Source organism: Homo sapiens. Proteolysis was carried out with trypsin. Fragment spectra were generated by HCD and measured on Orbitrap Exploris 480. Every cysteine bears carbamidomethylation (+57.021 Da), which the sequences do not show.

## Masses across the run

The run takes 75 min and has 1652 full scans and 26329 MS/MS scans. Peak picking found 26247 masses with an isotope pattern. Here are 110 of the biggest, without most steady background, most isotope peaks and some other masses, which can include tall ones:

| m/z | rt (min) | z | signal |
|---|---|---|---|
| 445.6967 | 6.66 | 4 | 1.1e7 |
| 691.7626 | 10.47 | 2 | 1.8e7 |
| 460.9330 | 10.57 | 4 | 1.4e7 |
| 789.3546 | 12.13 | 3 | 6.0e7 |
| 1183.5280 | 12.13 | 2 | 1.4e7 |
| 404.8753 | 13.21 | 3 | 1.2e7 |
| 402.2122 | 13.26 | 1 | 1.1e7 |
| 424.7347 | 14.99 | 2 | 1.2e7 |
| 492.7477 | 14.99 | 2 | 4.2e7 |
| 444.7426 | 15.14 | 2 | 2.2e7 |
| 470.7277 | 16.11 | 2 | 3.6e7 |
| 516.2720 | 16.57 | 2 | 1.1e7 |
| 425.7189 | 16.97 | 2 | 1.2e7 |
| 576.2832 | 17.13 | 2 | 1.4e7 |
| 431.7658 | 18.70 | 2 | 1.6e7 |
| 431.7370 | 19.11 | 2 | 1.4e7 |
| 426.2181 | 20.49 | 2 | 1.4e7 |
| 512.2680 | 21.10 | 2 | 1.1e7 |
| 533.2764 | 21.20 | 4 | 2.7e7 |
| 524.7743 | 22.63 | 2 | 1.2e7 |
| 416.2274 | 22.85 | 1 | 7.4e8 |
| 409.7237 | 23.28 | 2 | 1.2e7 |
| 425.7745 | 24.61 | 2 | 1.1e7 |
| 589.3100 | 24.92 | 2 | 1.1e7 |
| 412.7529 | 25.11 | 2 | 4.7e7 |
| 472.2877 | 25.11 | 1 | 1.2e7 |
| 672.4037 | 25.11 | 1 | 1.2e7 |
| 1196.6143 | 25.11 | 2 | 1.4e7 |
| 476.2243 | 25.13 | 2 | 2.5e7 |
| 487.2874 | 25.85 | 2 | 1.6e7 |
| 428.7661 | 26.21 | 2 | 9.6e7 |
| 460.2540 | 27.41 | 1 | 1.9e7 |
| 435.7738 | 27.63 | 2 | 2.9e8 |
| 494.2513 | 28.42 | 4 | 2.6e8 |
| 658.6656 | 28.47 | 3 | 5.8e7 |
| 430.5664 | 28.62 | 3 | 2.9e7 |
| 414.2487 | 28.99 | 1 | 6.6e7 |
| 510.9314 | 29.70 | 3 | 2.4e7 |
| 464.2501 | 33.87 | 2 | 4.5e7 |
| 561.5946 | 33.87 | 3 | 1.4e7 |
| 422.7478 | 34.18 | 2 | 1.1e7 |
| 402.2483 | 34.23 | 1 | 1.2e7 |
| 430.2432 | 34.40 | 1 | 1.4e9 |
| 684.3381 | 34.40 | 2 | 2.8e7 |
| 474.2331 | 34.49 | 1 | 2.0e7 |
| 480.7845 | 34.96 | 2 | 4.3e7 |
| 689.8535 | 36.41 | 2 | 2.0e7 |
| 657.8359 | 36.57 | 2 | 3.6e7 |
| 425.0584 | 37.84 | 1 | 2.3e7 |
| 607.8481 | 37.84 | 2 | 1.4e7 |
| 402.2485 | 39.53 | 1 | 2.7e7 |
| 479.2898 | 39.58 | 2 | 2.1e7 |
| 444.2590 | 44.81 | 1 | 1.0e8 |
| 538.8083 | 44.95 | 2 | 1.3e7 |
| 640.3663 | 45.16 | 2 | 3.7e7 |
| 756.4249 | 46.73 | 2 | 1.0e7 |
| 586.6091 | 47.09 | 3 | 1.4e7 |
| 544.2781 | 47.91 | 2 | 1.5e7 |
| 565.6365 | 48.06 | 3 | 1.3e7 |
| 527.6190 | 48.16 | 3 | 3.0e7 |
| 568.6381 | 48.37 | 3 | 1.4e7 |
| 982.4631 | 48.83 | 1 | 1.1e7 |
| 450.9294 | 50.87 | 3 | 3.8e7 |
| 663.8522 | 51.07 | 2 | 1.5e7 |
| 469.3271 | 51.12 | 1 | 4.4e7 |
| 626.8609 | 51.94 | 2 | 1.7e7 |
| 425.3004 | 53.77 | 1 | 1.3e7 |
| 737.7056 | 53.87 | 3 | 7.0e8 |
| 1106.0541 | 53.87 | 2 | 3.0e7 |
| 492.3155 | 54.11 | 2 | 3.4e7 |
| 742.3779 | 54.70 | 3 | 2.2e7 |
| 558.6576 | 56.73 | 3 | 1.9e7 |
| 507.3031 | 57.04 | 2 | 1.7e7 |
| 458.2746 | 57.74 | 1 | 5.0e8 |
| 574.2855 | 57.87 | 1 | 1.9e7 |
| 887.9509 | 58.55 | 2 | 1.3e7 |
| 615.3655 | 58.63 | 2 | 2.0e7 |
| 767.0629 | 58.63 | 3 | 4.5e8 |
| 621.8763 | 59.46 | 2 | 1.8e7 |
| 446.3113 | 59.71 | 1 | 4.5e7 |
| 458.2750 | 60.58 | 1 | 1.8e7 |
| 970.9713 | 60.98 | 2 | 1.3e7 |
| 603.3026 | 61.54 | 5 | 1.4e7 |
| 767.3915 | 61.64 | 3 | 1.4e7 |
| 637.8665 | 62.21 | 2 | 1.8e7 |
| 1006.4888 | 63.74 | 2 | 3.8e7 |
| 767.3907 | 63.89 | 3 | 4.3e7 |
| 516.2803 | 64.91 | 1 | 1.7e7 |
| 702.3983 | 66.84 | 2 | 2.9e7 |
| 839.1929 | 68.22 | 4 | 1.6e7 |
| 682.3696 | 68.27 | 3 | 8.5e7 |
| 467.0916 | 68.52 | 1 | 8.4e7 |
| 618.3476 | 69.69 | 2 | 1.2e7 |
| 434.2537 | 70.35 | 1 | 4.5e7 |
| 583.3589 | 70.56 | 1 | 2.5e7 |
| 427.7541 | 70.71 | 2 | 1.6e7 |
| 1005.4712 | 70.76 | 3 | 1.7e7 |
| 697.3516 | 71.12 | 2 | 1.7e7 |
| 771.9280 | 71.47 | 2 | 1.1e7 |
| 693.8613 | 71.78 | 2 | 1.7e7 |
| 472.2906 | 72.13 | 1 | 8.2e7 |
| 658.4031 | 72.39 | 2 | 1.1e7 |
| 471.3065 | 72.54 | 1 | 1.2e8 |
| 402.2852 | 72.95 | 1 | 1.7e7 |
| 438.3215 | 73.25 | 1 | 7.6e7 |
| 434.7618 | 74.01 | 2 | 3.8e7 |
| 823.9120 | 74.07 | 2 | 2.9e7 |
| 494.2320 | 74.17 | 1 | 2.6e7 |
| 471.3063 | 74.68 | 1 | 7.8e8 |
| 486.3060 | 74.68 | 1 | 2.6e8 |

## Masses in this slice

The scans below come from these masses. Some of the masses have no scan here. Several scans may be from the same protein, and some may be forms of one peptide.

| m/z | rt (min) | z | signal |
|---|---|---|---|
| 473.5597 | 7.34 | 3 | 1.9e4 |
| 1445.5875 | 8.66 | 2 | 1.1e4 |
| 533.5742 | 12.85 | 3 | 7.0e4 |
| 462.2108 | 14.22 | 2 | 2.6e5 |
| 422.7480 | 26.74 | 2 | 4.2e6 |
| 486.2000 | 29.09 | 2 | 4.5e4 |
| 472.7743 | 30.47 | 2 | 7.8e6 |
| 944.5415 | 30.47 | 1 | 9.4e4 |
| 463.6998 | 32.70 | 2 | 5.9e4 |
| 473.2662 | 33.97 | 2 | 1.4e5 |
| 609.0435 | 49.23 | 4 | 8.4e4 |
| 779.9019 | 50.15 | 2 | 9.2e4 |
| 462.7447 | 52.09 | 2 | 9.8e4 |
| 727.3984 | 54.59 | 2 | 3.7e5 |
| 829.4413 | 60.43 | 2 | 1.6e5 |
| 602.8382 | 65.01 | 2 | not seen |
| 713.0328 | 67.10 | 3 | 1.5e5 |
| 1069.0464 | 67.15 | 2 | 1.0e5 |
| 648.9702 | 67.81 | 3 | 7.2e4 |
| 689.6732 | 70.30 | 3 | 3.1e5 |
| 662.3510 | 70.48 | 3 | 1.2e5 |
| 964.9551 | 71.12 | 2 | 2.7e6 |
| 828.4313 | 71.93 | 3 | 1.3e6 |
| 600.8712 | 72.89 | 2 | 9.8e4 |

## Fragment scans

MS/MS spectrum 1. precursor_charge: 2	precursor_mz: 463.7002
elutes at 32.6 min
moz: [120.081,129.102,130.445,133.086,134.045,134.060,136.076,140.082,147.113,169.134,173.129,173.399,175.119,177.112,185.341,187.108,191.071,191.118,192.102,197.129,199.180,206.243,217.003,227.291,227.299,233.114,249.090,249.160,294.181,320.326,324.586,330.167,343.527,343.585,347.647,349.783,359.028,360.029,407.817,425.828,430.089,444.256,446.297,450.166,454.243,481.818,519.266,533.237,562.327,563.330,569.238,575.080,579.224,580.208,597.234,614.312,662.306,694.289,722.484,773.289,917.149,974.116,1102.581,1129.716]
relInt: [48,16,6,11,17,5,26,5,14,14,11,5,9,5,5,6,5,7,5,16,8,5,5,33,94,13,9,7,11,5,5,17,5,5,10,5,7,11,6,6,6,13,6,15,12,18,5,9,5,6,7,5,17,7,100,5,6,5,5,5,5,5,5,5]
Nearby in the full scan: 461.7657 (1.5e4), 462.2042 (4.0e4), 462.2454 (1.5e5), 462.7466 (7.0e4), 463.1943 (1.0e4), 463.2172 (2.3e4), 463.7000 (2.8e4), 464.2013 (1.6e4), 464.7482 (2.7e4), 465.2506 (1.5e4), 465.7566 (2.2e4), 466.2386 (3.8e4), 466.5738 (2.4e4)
Possible identities:
1) M(+15.99)TSNFPVD - confident
Protein: Apolipoprotein B-100 (APOB, P04114)
Assigned peaks: 120.081 [imm F]; 134.045 [y1]; 233.114 [y2]; 249.090 [b2]; 330.167 [y3]; 450.166 [b4]; 533.237 [b5-CH4SO]; 569.238 [a5]; 579.224 [b5-H2O]; 580.208 [b5-NH3]; 597.234 [b5]; 694.289 [b6]

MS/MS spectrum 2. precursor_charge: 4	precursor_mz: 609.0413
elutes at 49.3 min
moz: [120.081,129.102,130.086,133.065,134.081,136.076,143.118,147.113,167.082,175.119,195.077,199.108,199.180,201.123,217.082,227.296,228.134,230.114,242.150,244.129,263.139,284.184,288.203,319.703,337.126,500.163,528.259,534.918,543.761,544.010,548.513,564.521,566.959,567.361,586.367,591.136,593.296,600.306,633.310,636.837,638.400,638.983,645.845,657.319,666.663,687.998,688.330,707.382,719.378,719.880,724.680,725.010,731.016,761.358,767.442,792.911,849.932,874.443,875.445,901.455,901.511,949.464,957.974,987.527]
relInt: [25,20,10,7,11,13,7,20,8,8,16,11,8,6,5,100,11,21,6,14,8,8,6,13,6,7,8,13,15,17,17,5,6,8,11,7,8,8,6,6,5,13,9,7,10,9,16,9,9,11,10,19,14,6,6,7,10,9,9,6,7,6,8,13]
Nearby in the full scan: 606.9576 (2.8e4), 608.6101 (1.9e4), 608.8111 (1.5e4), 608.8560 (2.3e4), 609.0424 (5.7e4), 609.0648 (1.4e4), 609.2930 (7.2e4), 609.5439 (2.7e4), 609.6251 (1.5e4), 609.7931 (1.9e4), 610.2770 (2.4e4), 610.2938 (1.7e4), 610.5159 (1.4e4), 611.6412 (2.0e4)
Possible identities:
1) SGVQM(+15.99)N(+0.98)TNFFHESGLEAHVALK - probable
2) SGVQM(+15.99)NTN(+0.98)FFHESGLEAHVALK - unlikely
3) SGVQ(+0.98)M(+15.99)NTNFFHESGLEAHVALK - unlikely
Localization is not certain.
Protein: Apolipoprotein B-100 (APOB, P04114)
Assigned peaks, assuming the first: 120.081 [imm F]; 129.102 [y1-H2O]; 130.086 [y1-NH3]; 147.113 [y1]; 244.129 [b3]; 284.184 [y5²⁺]; 319.703 [y6²⁺]; 566.959 [y15³⁺]; 567.361 [y5]; 636.837 [y12-H2O²⁺]; 638.400 [y6]; 638.983 [y17³⁺]; 645.845 [y12²⁺]; 687.998 [y18³⁺]; 688.330 [y18³⁺ iso1]; 719.378 [y13²⁺]; 719.880 [y13²⁺ iso1]; 767.442 [y7]; 792.911 [y14²⁺]; 849.932 [y15²⁺]; 949.464 [y17-NH3²⁺]; 957.974 [y17²⁺]

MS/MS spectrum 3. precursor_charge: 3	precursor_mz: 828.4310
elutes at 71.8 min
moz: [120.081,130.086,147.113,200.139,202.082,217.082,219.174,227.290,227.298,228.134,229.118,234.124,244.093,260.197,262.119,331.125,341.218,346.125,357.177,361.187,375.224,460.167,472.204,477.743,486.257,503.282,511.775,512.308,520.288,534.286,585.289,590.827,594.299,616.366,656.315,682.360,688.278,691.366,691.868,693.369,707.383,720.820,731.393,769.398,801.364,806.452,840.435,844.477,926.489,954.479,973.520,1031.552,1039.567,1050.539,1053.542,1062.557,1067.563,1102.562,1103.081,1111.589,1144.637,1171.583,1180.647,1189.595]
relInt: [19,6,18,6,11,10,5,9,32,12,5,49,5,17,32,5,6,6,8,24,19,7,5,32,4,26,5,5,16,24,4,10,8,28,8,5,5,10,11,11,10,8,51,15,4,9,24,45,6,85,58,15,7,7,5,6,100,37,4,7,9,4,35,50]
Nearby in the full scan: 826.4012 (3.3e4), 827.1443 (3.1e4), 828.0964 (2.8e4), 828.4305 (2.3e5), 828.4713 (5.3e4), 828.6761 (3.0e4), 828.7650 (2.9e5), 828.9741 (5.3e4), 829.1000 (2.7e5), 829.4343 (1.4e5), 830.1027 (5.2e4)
Possible identities:
1) NFVASHIANILNSEELDIQDLK - confident
Protein: Apolipoprotein B-100 (APOB, P04114)
Assigned peaks: 120.081 [imm F]; 130.086 [y1-NH3]; 147.113 [y1]; 200.139 [int(NI-CO)]; 202.082 [int(NS)]; 217.082 [int(SE)]; 228.134 [int(NI)]; 229.118 [int(LD)]; 234.124 [a2]; 244.093 [int(QD)]; 260.197 [y2]; 262.119 [b2]; 331.125 [int(NSE)]; 341.218 [int(NIL)]; 346.125 [int(SEE)]; 357.177 [int(DIQ)]; 361.187 [b3]; 375.224 [y3]; 460.167 [int(NSEE)]; 472.204 [int(DIQD)]; 477.743 [b9²⁺]; 486.257 [y4-NH3]; 503.282 [y4]; 534.286 [b10²⁺]; 590.827 [b11²⁺]; 616.366 [y5]; 656.315 [b6]; 682.360 [b13-H2O²⁺]; 691.366 [b13²⁺]; 691.868 [b13²⁺ iso1]; 731.393 [y6]; 769.398 [b7]; 840.435 [b8]; 844.477 [y7]; 926.489 [a9]; 954.479 [b9]; 973.520 [y8]; 1039.567 [a10]; 1050.539 [b10-NH3]; 1053.542 [y19-NH3²⁺]; 1067.563 [b10]; 1102.562 [y9]; 1103.081 [y20-NH3²⁺]; 1111.589 [y20²⁺]; 1171.583 [y10-H2O]; 1180.647 [b11]; 1189.595 [y10]

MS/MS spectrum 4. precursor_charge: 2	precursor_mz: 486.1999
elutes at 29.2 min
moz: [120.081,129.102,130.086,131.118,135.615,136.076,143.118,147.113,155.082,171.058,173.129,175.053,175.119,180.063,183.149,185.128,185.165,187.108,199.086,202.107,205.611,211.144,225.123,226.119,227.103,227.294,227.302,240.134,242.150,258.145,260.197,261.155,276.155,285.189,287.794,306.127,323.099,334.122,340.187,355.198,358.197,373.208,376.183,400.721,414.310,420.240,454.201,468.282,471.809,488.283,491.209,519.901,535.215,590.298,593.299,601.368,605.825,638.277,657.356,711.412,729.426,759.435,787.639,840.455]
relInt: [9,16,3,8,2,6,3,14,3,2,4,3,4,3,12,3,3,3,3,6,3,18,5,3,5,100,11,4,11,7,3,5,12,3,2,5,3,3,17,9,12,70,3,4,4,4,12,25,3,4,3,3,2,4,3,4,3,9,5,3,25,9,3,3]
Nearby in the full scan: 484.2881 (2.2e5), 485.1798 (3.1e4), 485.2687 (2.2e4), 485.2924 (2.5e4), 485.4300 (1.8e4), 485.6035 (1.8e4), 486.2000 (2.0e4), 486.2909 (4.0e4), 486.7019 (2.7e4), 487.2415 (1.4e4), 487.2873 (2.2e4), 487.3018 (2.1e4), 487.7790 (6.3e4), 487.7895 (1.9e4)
Possible identities:
1) M(+15.99)WFDDNK - probable
Protein: Tetraspanin-9 (TSPAN9, O75954)
Assigned peaks: 120.081 [imm F]; 129.102 [y1-H2O]; 130.086 [y1-NH3]; 147.113 [y1]; 261.155 [y2]; 306.127 [a2]; 334.122 [b2]; 376.183 [y3]; 454.201 [precursor-CH4SO²⁺]; 491.209 [y4]; 638.277 [y5]

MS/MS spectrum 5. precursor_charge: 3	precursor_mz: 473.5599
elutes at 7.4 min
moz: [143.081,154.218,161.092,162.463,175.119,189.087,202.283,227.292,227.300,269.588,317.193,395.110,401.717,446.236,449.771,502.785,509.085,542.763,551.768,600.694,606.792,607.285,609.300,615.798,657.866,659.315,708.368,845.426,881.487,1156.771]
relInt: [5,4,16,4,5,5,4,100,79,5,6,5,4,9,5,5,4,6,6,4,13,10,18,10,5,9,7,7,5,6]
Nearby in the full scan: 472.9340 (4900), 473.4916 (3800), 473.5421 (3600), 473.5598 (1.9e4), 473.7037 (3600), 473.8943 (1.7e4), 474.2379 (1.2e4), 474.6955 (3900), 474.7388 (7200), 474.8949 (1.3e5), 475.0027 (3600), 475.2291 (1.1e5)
Possible identities:
1) TSQQEHVYEAAR - confident
Protein: V-set and immunoglobulin domain-containing protein 4 (VSIG4, Q9Y279)
Assigned peaks: 161.092 [a2]; 175.119 [y1]; 189.087 [b2]; 317.193 [y3]; 446.236 [y4]; 542.763 [y9-H2O²⁺]; 551.768 [y9²⁺]; 606.792 [y10-H2O²⁺]; 607.285 [y10-NH3²⁺]; 609.300 [y5]; 615.798 [y10²⁺]; 659.315 [y11²⁺]; 708.368 [y6]; 845.426 [y7]

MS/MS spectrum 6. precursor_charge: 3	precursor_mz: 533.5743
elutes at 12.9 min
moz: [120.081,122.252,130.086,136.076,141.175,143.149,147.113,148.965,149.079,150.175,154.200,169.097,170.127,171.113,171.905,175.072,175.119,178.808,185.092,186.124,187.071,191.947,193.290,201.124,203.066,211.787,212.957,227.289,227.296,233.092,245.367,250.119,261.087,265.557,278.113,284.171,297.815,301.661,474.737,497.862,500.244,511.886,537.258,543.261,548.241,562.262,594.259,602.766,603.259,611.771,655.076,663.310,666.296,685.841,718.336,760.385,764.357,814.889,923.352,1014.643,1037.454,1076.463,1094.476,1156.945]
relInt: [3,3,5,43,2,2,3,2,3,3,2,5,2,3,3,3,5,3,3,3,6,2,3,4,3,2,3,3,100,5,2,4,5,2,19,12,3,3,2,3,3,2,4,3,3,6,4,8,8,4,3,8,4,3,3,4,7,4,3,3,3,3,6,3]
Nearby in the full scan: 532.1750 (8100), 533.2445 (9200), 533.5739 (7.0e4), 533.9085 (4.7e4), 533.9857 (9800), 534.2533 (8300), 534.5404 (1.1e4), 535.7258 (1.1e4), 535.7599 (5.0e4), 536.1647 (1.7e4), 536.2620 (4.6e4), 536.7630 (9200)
Possible identities:
1) YNVQGSGETTYDHK - confident
Protein: Apolipoprotein B-100 (APOB, P04114)
Assigned peaks: 130.086 [y1-NH3]; 136.076 [imm Y]; 147.113 [y1]; 250.119 [a2]; 261.087 [b2-NH3]; 278.113 [b2]; 284.171 [y2]; 562.262 [b5]; 602.766 [y11-H2O²⁺]; 603.259 [y11-NH3²⁺]; 611.771 [y11²⁺]; 663.310 [y5]; 764.357 [y6]; 1037.454 [b10]; 1076.463 [y10-H2O]; 1094.476 [y10]

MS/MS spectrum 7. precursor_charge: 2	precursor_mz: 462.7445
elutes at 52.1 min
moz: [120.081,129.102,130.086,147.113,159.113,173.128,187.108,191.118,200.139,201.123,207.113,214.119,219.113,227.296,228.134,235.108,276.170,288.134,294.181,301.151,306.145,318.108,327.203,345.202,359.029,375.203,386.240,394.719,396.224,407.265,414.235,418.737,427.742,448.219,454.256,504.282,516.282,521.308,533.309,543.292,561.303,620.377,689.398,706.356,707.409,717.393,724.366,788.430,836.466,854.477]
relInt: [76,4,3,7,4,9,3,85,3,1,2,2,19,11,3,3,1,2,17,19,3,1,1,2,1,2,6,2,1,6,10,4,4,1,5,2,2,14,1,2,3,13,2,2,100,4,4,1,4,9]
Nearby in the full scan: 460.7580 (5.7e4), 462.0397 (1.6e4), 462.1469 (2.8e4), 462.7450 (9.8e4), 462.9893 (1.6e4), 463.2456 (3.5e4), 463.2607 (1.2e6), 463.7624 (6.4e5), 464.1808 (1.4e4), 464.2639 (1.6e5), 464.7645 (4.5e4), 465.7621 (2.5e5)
Possible identities: unidentified

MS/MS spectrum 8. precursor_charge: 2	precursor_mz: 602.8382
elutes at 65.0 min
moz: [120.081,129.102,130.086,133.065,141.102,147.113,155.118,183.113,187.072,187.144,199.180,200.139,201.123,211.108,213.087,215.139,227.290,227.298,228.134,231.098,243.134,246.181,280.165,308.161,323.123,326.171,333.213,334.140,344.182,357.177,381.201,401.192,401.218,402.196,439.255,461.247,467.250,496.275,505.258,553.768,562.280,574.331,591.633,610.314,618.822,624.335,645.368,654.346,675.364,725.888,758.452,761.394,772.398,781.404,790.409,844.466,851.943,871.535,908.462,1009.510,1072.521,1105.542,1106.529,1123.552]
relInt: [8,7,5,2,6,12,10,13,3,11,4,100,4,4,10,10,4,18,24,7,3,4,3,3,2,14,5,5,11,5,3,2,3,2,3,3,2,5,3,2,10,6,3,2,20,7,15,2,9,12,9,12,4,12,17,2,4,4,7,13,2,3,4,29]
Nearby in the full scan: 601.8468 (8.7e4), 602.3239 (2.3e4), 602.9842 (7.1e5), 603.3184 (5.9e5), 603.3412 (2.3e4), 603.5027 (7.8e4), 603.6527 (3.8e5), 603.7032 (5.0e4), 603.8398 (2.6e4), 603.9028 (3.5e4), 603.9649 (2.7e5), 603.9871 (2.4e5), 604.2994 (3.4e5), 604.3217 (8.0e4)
Possible identities:
1) EGFLLALTQGR - probable
Protein: N-acetyl-D-glucosamine kinase (NAGK, Q9UJ70)
Assigned peaks: 120.081 [imm F]; 187.072 [b2]; 334.140 [b3]; 461.247 [y4]; 574.331 [y5]; 645.368 [y6]; 758.452 [y7]; 871.535 [y8]

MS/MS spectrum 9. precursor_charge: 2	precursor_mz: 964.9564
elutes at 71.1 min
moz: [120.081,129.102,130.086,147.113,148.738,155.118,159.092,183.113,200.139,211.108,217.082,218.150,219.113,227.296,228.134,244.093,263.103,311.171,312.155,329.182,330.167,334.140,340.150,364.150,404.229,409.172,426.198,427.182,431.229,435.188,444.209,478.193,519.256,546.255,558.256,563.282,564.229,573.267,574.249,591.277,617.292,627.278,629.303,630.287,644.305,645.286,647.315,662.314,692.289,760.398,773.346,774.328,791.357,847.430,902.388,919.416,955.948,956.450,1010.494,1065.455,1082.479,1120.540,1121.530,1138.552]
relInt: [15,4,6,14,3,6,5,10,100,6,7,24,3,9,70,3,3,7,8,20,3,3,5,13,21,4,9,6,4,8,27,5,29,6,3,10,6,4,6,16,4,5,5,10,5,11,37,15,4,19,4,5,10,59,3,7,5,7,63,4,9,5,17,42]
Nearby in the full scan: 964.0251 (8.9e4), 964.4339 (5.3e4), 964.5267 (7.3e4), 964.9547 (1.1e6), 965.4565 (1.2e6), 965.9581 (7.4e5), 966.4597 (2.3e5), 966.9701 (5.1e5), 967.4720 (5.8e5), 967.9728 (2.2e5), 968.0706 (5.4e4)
Possible identities:
1) NLTDFAEQYSIQDWAK - confident
Protein: Apolipoprotein B-100 (APOB, P04114)
Assigned peaks: 120.081 [imm F]; 129.102 [y1-H2O]; 130.086 [y1-NH3]; 147.113 [y1]; 159.092 [imm W]; 200.139 [a2]; 211.108 [b2-NH3]; 217.082 [int(TD)]; 218.150 [y2]; 219.113 [int(FA)]; 228.134 [b2]; 244.093 [int(QD)]; 263.103 [int(DF)]; 311.171 [b3-H2O]; 312.155 [b3-NH3]; 329.182 [b3]; 330.167 [int(LTD)]; 334.140 [int(DFA)]; 364.150 [int(TDF)]; 404.229 [y3]; 426.198 [b4-H2O]; 427.182 [b4-NH3]; 435.188 [int(TDFA)]; 444.209 [b4]; 519.256 [y4]; 563.282 [a5]; 573.267 [b5-H2O]; 574.249 [b5-NH3]; 591.277 [b5]; 629.303 [y5-H2O]; 630.287 [y5-NH3]; 644.305 [b6-H2O]; 645.286 [b6-NH3]; 647.315 [y5]; 662.314 [b6]; 760.398 [y6]; 773.346 [b7-H2O]; 774.328 [b7-NH3]; 791.357 [b7]; 847.430 [y7]; 902.388 [b8-NH3]; 919.416 [b8]; 955.948 [precursor-H2O²⁺]; 956.450 [precursor-NH3²⁺]; 1010.494 [y8]; 1065.455 [b9-NH3]; 1082.479 [b9]; 1120.540 [y9-H2O]; 1121.530 [y9-NH3]; 1138.552 [y9]

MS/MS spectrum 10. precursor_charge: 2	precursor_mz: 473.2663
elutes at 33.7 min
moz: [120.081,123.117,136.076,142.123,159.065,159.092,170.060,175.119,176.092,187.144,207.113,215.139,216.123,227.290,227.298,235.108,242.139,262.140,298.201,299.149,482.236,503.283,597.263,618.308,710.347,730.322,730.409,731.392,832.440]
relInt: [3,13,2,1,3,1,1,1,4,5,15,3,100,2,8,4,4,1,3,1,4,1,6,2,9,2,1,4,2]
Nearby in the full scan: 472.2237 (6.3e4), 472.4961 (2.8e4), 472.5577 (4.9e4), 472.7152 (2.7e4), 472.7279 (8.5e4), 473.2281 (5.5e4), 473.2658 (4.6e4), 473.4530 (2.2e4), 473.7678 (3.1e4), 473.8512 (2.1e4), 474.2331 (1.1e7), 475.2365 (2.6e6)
Possible identities:
1) LTLDIQN(+0.98)K - probable
Protein: Apolipoprotein B-100 (APOB, P04114)
Assigned peaks: 187.144 [a2]; 215.139 [b2]; 262.140 [y2]; 503.283 [y4]; 618.308 [y5]; 731.392 [y6]; 832.440 [y7]

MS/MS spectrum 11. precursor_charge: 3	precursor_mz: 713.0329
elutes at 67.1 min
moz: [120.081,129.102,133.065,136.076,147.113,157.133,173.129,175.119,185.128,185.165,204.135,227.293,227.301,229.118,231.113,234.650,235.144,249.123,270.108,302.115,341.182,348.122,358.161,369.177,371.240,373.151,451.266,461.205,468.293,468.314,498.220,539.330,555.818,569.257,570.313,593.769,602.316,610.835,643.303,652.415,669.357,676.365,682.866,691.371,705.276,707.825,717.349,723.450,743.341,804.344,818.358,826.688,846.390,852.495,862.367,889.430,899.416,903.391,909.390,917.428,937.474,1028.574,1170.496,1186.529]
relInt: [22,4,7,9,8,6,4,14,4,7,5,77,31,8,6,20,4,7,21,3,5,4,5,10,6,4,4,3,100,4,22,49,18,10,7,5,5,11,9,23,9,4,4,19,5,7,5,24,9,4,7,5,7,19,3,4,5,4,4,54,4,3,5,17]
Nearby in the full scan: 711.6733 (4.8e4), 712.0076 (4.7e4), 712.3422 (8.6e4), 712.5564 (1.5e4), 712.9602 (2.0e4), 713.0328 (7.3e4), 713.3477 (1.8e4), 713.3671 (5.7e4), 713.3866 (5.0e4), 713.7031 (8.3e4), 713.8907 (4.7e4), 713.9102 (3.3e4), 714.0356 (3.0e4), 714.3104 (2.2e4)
Possible identities:
1) LVDELM(+15.99)EAPGDVEALAPPVR - confident
Protein: Adhesion G protein-coupled receptor E5 (ADGRE5, P48960)
Assigned peaks: 157.133 [int(AL-CO)]; 175.119 [y1]; 185.128 [int(AL)]; 185.165 [a2]; 229.118 [int(VE)]; 234.650 [y4²⁺]; 270.108 [int(PGD)]; 348.122 [int(M(+15.99)EA)]; 358.161 [int(DEL)]; 369.177 [int(PGDV)]; 371.240 [y3]; 451.266 [y4-NH3]; 461.205 [int(LM(+15.99)EA)]; 468.293 [y4]; 498.220 [int(PGDVE)]; 539.330 [y5]; 569.257 [int(PGDVEA)]; 570.313 [b5]; 602.316 [y12-NH3²⁺]; 610.835 [y12²⁺]; 652.415 [y6]; 717.349 [b6]; 723.450 [y7]; 846.390 [b7]; 852.495 [y8]; 889.430 [a8]; 899.416 [b8-H2O]; 917.428 [b8]; 1186.529 [b11]

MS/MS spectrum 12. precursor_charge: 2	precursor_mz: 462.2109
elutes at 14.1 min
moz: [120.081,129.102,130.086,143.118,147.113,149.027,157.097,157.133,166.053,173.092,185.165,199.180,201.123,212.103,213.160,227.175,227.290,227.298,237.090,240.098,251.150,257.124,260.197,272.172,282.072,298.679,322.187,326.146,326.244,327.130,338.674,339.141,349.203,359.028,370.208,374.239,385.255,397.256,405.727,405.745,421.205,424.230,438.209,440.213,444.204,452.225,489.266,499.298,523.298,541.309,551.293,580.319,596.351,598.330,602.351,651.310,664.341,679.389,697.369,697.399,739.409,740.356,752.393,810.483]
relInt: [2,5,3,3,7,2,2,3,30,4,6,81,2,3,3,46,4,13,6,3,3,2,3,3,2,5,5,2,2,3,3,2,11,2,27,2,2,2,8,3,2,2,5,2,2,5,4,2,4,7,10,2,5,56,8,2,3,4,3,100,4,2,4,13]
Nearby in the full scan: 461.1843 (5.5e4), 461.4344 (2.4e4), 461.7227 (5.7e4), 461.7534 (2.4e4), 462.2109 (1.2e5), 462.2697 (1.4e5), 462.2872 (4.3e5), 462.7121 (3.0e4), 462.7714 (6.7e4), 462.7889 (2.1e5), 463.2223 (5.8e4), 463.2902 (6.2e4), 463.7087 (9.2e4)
Possible identities:
1) QVDHHCK - likely
Protein: Ubiquitin carboxyl-terminal hydrolase 17-like protein 1 (USP17L1, Q7RTZ2), if the peptide is right
Assigned peaks: 129.102 [y1-H2O]; 130.086 [y1-NH3]; 147.113 [y1]; 444.204 [y3]

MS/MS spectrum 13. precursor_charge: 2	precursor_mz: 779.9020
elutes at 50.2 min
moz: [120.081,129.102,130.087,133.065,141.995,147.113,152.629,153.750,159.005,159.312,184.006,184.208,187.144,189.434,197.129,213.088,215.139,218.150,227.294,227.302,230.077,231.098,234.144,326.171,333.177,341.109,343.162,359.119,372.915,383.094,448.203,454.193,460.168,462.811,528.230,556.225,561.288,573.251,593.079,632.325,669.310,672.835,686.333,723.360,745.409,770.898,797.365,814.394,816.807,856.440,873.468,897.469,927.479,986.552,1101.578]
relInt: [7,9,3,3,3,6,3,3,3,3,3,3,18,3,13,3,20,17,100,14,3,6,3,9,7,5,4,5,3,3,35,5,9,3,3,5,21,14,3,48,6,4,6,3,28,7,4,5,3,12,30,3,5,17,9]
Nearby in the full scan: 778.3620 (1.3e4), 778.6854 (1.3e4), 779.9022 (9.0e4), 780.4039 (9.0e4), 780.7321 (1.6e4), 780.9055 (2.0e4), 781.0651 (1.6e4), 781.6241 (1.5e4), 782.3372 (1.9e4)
Possible identities:
1) ITENDIQIALDDAK - confident
Protein: Apolipoprotein B-100 (APOB, P04114)
Assigned peaks: 129.102 [y1-H2O]; 130.087 [y1-NH3]; 147.113 [y1]; 187.144 [a2]; 197.129 [b2-H2O]; 213.088 [int(TE-H2O)]; 215.139 [b2]; 218.150 [y2]; 230.077 [int(ND)]; 231.098 [int(TE)]; 326.171 [b3-H2O]; 333.177 [y3]; 341.109 [int(END-H2O)]; 343.162 [int(NDI)]; 359.119 [int(END)]; 448.203 [y4]; 460.168 [int(TEND)]; 556.225 [b5-NH3]; 561.288 [y5]; 573.251 [b5]; 632.325 [y6]; 669.310 [b6-NH3]; 672.835 [y12²⁺]; 686.333 [b6]; 723.360 [y13²⁺]; 745.409 [y7]; 770.898 [precursor-H2O²⁺]; 797.365 [b7-NH3]; 814.394 [b7]; 856.440 [y8-NH3]; 873.468 [y8]; 927.479 [b8]; 986.552 [y9]; 1101.578 [y10]

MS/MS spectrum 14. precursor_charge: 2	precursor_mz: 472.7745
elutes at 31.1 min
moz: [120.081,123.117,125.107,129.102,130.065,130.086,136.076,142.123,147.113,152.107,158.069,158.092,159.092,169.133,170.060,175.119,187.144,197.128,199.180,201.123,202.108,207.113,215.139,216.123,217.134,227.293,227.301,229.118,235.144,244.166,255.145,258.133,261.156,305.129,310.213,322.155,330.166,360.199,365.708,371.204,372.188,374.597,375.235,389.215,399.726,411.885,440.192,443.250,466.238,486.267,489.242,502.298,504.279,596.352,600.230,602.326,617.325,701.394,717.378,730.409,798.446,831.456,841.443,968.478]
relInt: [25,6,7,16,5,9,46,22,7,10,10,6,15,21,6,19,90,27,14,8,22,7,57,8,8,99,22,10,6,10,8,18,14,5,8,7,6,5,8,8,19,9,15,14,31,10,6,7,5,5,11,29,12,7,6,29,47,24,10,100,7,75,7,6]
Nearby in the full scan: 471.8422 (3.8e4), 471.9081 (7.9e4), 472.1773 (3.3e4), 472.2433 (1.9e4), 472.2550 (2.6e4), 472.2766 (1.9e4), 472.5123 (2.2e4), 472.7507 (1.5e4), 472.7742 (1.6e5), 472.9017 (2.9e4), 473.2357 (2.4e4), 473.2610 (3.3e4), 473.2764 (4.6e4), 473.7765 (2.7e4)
Relative to scan 10, this peptide measures about 0.98 Da lighter. Recurring here: scan 10's b2. Moved by the same mass: that scan's y2 to 261.156, y4 to 502.298, y5 to 617.325, y6 to 730.409, y7 to 831.456.
Possible identities:
1) LTLDIQNK - confident
Protein: Apolipoprotein B-100 (APOB, P04114)
Assigned peaks: 129.102 [y1-H2O]; 130.086 [y1-NH3]; 147.113 [y1]; 187.144 [a2]; 197.128 [b2-H2O]; 201.123 [int(LD-CO)]; 215.139 [b2]; 229.118 [int(LD)]; 261.156 [y2]; 310.213 [b3-H2O]; 330.166 [int(TLD)]; 365.708 [y6²⁺]; 371.204 [y3-H2O]; 372.188 [y3-NH3]; 389.215 [y3]; 443.250 [b4]; 502.298 [y4]; 617.325 [y5]; 730.409 [y6]; 831.456 [y7]
Likely co-fragmented peptide: FPVLEGQR, charge 2, m/z 473.26; its peaks: 175.119 [y1]; 360.199 [y3]; 489.242 [y4]; 602.326 [y5]; 701.394 [y6]; 798.446 [y7]

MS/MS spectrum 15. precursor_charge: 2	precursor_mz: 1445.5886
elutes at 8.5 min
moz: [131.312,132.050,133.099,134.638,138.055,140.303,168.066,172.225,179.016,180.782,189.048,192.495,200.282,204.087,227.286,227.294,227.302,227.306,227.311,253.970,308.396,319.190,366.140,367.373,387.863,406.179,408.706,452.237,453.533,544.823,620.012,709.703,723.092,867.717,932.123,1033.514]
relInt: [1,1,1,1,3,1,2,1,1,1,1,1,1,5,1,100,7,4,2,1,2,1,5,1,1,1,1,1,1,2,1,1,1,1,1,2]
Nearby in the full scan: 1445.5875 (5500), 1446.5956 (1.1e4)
Possible identities: none found

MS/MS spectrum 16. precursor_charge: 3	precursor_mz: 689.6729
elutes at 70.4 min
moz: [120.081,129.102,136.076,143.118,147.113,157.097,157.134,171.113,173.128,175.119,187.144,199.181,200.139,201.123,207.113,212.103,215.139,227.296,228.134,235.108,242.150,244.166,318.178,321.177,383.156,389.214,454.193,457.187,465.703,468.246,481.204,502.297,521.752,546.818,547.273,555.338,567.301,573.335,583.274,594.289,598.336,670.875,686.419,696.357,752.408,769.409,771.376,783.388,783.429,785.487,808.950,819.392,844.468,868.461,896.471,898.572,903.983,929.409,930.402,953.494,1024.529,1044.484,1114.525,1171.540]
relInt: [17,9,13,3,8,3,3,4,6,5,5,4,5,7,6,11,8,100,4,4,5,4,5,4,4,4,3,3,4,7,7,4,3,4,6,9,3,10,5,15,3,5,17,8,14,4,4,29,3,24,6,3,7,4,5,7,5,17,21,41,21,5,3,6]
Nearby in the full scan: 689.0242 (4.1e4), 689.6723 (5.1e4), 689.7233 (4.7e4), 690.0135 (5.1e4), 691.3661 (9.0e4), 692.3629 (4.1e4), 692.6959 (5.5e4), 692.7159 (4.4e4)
Possible identities:
1) FDHTNSLN(+0.98)IAGLSLDFSSK - possible
2) FDHTN(+0.98)SLNIAGLSLDFSSK - possible
Localization is not certain.
Protein: Apolipoprotein B-100 (APOB, P04114)
Assigned peaks, assuming the first: 120.081 [imm F]; 129.102 [y1-H2O]; 147.113 [y1]; 235.108 [a2]; 242.150 [int(IAG)]; 321.177 [y3]; 457.187 [b8-NH3²⁺]; 465.703 [b8²⁺]; 468.246 [y4]; 583.274 [y5]; 696.357 [y6]; 783.388 [y7]; 896.471 [y8]; 930.402 [b8]; 953.494 [y9]; 1024.529 [y10]; 1114.525 [b10]; 1171.540 [b11]

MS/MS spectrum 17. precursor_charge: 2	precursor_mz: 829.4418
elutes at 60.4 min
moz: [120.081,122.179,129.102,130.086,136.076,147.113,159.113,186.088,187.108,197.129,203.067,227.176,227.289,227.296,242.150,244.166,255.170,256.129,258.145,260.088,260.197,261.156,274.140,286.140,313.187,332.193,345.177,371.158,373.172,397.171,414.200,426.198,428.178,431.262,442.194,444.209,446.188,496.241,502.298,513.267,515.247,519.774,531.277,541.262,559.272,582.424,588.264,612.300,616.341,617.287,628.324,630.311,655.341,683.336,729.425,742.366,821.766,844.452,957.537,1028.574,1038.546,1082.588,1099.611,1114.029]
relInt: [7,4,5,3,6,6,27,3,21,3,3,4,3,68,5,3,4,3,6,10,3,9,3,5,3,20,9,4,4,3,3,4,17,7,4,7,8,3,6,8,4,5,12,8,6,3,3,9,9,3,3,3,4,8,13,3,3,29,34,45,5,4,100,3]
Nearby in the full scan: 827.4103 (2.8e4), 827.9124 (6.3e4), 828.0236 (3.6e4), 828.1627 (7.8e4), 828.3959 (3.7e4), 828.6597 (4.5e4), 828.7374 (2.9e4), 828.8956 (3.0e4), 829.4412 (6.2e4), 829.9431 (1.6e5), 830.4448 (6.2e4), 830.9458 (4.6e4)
Possible identities:
1) SVSDGIAALDLNAVANK - confident
Protein: Apolipoprotein B-100 (APOB, P04114)
Assigned peaks: 129.102 [y1-H2O]; 130.086 [y1-NH3]; 147.113 [y1]; 159.113 [a2]; 186.088 [int(NA)]; 187.108 [b2]; 203.067 [int(SD)]; 242.150 [int(GIA)]; 256.129 [b3-H2O]; 260.088 [int(SDG)]; 261.156 [y2]; 274.140 [b3]; 286.140 [int(DGI)]; 313.187 [int(GIAA)]; 332.193 [y3]; 371.158 [b4-H2O]; 373.172 [int(SDGI)]; 414.200 [int(DLNA)]; 428.178 [b5-H2O]; 431.262 [y4]; 446.188 [b5]; 502.298 [y5]; 531.277 [a6]; 541.262 [b6-H2O]; 559.272 [b6]; 612.300 [b7-H2O]; 616.341 [y6]; 630.311 [b7]; 683.336 [b8-H2O]; 729.425 [y7]; 844.452 [y8]; 957.537 [y9]; 1028.574 [y10]; 1082.588 [y11-NH3]; 1099.611 [y11]

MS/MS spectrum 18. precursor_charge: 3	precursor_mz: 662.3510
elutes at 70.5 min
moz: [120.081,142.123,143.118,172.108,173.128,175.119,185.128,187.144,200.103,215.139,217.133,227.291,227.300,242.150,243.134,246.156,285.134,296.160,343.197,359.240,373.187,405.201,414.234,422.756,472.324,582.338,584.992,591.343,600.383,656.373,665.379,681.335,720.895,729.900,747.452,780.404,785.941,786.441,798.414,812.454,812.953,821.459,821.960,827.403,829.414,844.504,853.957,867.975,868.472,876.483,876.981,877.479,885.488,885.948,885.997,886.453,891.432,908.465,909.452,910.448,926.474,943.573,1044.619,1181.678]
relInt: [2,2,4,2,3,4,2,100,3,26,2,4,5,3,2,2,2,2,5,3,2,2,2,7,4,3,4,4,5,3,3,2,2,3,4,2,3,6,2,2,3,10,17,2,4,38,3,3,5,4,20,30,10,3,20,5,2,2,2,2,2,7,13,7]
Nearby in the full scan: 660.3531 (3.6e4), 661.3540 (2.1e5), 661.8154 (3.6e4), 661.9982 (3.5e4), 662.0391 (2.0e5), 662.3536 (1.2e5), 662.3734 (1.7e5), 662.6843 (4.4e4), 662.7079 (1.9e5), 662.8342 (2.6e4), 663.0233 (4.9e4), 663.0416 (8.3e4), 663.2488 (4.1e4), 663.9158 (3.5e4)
Possible identities: unidentified

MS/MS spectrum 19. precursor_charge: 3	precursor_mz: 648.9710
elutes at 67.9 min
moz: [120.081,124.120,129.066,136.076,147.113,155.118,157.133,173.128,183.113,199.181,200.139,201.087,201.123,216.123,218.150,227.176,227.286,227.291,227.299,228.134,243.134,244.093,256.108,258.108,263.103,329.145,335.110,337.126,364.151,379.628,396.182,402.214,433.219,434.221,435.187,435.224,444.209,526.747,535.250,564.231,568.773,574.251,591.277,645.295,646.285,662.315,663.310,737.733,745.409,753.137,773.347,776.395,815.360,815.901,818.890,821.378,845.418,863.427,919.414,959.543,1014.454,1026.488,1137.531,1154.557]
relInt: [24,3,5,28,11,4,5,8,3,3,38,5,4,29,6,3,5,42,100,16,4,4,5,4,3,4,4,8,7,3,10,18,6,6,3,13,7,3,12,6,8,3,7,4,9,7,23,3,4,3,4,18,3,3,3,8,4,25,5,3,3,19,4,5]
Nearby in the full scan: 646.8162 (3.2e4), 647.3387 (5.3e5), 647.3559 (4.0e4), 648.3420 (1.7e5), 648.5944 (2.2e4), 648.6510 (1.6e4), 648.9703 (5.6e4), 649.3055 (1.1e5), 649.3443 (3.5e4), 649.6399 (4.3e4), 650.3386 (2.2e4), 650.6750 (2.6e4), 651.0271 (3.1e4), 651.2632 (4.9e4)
Compared with scan 9, the neutral mass is about 15.99 Da heavier. The peaks in common include that scan's b2, b4, b5, b6, b8, y1 and y2. Moved by the same mass: that scan's y4 to 535.250, y5 to 663.310, y6 to 776.395, y7 to 863.427, y8 to 1026.488.
Possible identities:
1) NLTDFAEQYSIQDW(+15.99)AK - likely
Protein: Apolipoprotein B-100 (APOB, P04114), if the peptide is right
Assigned peaks: 120.081 [imm F]; 136.076 [imm Y]; 147.113 [y1]; 200.139 [a2]; 201.087 [int(AE)]; 201.123 [y2-NH3]; 218.150 [y2]; 228.134 [b2]; 244.093 [int(QD)]; 258.108 [int(EQ)]; 263.103 [int(DF)]; 329.145 [int(AEQ)]; 364.151 [int(TDF)]; 402.214 [y3-H2O]; 435.187 [int(TDFA)]; 444.209 [b4]; 535.250 [y4]; 568.773 [y9-H2O²⁺]; 574.251 [b5-NH3]; 591.277 [b5]; 646.285 [y5-NH3]; 662.315 [b6]; 663.310 [y5]; 773.347 [b7-H2O]; 776.395 [y6]; 845.418 [y7-H2O]; 863.427 [y7]; 919.414 [b8]; 1026.488 [y8]; 1137.531 [y9-NH3]; 1154.557 [y9]

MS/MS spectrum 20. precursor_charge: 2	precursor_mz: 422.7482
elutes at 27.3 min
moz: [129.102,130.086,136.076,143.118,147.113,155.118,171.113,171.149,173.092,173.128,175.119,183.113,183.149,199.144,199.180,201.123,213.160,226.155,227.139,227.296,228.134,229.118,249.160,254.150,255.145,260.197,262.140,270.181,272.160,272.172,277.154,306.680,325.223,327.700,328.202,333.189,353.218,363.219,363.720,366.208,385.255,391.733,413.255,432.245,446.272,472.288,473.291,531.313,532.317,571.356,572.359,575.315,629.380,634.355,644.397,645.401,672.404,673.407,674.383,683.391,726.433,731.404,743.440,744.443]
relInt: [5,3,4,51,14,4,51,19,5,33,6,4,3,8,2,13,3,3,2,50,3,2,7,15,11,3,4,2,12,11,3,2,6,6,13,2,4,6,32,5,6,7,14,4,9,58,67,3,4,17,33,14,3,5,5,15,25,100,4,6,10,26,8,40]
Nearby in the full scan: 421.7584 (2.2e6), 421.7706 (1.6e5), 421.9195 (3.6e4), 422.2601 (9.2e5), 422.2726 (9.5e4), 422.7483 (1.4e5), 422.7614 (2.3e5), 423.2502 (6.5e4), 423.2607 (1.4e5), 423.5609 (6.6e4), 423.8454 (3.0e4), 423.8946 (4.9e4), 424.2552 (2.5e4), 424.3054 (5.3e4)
Possible identities:
1) IGVELTGR - confident
Protein: Apolipoprotein B-100 (APOB, P04114)
Assigned peaks: 143.118 [a2]; 171.113 [b2]; 175.119 [y1]; 270.181 [b3]; 333.189 [y3]; 366.208 [y7²⁺]; 446.272 [y4]; 575.315 [y5]; 674.383 [y6]; 731.404 [y7]

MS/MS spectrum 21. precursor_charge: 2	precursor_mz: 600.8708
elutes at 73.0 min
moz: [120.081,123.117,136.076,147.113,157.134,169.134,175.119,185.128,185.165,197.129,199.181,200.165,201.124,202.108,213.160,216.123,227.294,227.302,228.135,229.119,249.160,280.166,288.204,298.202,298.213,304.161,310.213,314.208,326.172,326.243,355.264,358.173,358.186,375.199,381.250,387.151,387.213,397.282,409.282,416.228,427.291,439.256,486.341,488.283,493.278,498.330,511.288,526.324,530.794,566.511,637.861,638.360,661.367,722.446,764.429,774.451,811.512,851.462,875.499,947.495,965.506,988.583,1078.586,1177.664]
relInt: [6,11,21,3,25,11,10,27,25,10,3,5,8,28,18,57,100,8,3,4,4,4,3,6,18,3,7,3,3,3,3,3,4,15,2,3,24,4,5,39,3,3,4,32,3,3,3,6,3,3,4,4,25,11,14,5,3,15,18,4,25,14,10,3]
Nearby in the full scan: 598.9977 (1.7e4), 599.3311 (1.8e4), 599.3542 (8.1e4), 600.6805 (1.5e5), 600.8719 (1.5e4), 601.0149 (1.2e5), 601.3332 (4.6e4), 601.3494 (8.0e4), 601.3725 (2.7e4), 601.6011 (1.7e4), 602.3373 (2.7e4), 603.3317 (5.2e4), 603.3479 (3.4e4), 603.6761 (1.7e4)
Possible identities:
1) LVITLPFELR - confident
Protein: Apolipoprotein B-100 (APOB, P04114)
Assigned peaks: 120.081 [imm F]; 175.119 [y1]; 185.165 [a2]; 213.160 [b2]; 288.204 [y2]; 326.243 [b3]; 409.282 [b4-H2O]; 427.291 [b4]; 661.367 [y5]; 774.451 [y6]; 875.499 [y7]; 988.583 [y8]

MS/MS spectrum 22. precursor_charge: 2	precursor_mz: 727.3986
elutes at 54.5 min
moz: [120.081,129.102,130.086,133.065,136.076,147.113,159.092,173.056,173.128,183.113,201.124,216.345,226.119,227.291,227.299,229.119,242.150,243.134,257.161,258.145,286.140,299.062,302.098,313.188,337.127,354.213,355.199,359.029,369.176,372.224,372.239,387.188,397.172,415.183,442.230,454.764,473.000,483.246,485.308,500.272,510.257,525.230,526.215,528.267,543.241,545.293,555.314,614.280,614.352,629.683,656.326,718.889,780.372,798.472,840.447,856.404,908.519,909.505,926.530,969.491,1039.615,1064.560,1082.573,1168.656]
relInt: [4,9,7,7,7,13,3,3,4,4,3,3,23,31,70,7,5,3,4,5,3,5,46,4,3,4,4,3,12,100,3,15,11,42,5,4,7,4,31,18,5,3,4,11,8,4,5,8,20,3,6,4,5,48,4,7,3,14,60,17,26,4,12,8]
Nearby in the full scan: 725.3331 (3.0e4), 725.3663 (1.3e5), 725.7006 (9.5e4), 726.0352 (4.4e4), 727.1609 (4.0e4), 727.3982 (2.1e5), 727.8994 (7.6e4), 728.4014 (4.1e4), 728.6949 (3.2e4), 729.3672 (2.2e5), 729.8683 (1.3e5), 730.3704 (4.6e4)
Possible identities:
1) LN(+0.98)GEIQALELPQK - confident
Protein: Apolipoprotein B-100 (APOB, P04114)
Assigned peaks: 129.102 [y1-H2O]; 130.086 [y1-NH3]; 147.113 [y1]; 173.056 [int(N(+0.98)G)]; 201.124 [a2]; 226.119 [int(PQ)]; 229.119 [b2]; 242.150 [int(IQ)]; 243.134 [int(EI)]; 257.161 [y2-H2O]; 258.145 [a3]; 286.140 [b3]; 302.098 [int(N(+0.98)GE)]; 313.188 [int(IQA)]; 354.213 [y3-H2O]; 355.199 [y3-NH3]; 372.224 [y3]; 387.188 [a4]; 397.172 [b4-H2O]; 415.183 [b4]; 442.230 [int(EIQA)]; 454.764 [y8-H2O²⁺]; 485.308 [y4]; 500.272 [a5]; 510.257 [b5-H2O]; 528.267 [b5]; 614.352 [y5]; 656.326 [b6]; 718.889 [precursor-NH3²⁺]; 798.472 [y7]; 840.447 [b8]; 908.519 [y8-H2O]; 909.505 [y8-NH3]; 926.530 [y8]; 969.491 [b9]; 1039.615 [y9]; 1064.560 [b10-H2O]; 1082.573 [b10]; 1168.656 [y10]

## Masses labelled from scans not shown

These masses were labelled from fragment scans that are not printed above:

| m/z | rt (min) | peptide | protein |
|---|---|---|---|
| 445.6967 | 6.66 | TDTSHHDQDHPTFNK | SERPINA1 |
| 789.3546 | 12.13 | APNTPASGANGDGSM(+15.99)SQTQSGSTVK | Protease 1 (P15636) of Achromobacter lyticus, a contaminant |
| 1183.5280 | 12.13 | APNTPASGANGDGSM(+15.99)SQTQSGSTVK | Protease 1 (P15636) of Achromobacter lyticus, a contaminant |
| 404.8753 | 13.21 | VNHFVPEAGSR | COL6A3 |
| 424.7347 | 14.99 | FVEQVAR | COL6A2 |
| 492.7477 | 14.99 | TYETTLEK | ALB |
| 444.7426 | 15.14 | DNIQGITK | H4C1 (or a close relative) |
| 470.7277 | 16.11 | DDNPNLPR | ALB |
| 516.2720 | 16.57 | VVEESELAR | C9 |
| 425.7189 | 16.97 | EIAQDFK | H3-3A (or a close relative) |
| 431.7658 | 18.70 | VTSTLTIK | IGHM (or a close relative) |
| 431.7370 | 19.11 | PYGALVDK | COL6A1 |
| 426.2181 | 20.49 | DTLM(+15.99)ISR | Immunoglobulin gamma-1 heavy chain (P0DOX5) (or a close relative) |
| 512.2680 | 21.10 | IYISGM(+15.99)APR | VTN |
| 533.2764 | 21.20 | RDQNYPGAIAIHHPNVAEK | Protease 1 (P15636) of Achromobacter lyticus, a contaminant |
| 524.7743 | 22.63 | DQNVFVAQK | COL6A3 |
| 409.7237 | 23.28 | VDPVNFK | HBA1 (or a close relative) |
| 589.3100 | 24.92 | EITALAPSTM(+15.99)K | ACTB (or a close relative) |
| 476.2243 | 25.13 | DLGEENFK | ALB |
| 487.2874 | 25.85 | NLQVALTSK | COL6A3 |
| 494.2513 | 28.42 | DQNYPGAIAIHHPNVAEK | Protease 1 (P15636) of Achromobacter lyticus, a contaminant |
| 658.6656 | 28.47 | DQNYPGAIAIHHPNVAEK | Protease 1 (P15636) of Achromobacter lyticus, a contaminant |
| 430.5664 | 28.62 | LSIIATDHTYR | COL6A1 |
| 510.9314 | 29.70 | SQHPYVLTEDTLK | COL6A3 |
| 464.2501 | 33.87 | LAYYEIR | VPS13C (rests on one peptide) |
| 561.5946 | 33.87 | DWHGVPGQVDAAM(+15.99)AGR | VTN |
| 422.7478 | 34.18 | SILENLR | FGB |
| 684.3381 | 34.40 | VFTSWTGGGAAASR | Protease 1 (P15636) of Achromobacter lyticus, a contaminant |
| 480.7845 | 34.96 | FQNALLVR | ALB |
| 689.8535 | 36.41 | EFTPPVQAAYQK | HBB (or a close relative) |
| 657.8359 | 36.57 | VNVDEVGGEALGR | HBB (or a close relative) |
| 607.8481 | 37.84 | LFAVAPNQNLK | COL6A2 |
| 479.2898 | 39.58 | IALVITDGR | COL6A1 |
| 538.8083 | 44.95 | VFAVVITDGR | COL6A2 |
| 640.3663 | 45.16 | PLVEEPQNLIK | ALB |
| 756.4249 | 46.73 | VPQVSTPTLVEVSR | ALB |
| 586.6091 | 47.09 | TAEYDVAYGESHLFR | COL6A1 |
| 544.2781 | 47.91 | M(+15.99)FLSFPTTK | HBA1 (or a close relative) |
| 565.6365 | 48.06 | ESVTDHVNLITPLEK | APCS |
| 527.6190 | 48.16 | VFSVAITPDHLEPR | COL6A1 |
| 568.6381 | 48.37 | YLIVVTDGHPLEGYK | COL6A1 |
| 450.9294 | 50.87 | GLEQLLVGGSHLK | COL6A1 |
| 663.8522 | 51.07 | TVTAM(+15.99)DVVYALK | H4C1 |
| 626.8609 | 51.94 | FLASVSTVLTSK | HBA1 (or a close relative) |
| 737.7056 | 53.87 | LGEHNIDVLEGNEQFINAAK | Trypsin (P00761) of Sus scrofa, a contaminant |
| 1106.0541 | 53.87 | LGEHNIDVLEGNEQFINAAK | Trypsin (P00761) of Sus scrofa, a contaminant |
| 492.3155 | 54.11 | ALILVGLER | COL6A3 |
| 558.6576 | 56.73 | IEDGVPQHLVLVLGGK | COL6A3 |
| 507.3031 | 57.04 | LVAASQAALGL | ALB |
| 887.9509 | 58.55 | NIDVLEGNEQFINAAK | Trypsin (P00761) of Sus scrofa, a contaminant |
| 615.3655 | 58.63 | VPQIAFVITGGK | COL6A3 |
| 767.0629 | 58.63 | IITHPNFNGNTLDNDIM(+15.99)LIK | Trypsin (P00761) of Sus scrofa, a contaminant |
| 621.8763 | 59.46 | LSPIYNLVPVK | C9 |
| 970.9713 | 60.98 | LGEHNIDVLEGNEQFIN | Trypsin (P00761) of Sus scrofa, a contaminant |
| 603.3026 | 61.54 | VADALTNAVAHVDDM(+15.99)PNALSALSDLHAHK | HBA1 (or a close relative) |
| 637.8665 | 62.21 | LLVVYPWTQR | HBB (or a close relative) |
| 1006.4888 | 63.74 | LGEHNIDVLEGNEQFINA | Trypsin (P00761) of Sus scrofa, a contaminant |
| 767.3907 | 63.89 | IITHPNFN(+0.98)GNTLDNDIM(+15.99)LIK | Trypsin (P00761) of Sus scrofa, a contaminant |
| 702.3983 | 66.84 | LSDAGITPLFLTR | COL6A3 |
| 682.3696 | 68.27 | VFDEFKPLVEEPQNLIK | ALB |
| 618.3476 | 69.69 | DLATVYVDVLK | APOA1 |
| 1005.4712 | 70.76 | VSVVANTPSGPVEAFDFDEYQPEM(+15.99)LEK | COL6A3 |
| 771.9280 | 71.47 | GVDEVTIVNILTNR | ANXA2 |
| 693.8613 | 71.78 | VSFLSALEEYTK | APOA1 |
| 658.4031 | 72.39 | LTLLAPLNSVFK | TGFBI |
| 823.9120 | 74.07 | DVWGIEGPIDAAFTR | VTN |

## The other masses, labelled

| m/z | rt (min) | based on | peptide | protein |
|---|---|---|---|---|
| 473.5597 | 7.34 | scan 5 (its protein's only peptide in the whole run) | TSQQEHVYEAAR | VSIG4 (rests on one peptide) |
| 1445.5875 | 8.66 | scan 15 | unlabelled | - |
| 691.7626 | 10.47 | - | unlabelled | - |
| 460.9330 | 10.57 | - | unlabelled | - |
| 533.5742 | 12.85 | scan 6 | YNVQGSGETTYDHK | APOB |
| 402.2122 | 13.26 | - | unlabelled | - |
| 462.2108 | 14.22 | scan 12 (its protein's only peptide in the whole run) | QVDHHCK (uncertain) | USP17L1, if the peptide is right (rests on one peptide) |
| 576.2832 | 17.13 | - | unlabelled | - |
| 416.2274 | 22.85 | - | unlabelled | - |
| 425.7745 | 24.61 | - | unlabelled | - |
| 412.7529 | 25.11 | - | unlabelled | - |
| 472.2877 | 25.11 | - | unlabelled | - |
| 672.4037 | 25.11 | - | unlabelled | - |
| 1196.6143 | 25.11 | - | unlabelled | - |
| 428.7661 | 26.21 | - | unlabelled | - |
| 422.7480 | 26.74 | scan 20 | IGVELTGR | APOB |
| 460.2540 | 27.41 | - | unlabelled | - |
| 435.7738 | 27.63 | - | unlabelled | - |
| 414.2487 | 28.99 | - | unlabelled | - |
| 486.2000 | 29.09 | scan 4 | M(+15.99)WFDDNK | TSPAN9 |
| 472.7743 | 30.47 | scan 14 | LTLDIQNK | APOB |
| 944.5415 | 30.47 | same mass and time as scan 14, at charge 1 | LTLDIQNK | APOB |
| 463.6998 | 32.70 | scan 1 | M(+15.99)TSNFPVD | APOB |
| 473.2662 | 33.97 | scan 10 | LTLDIQN(+0.98)K | APOB |
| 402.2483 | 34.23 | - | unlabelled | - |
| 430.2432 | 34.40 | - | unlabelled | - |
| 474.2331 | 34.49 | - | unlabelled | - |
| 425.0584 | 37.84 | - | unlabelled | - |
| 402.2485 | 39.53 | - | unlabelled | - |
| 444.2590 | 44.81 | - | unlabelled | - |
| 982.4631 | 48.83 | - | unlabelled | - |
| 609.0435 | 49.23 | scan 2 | SGVQM(+15.99)N(+0.98)TNFFHESGLEAHVALK (site uncertain) | APOB |
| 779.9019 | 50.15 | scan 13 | ITENDIQIALDDAK | APOB |
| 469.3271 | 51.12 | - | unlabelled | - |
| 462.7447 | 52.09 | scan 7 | unlabelled | - |
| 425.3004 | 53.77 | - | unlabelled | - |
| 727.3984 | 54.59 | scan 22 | LN(+0.98)GEIQALELPQK | APOB |
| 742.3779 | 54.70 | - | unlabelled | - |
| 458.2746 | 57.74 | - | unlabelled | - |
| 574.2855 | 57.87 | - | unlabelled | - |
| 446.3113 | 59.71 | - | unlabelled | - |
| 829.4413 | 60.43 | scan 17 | SVSDGIAALDLNAVANK | APOB |
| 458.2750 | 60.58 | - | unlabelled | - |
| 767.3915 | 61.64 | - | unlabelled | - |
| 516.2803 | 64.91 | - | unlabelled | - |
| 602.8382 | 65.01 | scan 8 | EGFLLALTQGR | NAGK |
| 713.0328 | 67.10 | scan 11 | LVDELM(+15.99)EAPGDVEALAPPVR | ADGRE5 |
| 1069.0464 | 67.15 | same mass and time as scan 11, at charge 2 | LVDELM(+15.99)EAPGDVEALAPPVR | ADGRE5 |
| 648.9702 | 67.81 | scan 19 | NLTDFAEQYSIQDW(+15.99)AK (uncertain) | APOB, if the peptide is right |
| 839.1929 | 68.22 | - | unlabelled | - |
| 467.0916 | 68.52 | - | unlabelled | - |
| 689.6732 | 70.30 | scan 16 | FDHTNSLN(+0.98)IAGLSLDFSSK (site uncertain) | APOB |
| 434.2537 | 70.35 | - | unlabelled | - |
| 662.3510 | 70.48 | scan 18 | unlabelled | - |
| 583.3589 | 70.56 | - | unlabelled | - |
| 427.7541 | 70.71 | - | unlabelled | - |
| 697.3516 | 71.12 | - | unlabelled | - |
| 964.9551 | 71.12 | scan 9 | NLTDFAEQYSIQDWAK | APOB |
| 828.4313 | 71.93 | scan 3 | NFVASHIANILNSEELDIQDLK | APOB |
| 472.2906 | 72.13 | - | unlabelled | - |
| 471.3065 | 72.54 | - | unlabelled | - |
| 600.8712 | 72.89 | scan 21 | LVITLPFELR | APOB |
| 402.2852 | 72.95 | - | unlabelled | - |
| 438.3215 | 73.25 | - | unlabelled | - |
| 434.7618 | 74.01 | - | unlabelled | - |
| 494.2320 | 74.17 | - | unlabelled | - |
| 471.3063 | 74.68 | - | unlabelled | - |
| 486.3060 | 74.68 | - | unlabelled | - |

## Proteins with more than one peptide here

- Scans 1, 2, 3, 6, 9, 10, 13, 14, 16, 17, 20, 21 and 22: 12 peptides of Apolipoprotein B-100 (APOB, P04114). These scans cover residues 591-612, 897-918, 1092-1099, 1189-1196, 1402-1415, 1751-1769, 2005-2012, 2151-2164, 2450-2462, 2560-2575, 3830-3846 and 4249-4258 of its 4563 residues. Scan 19 may belong here too.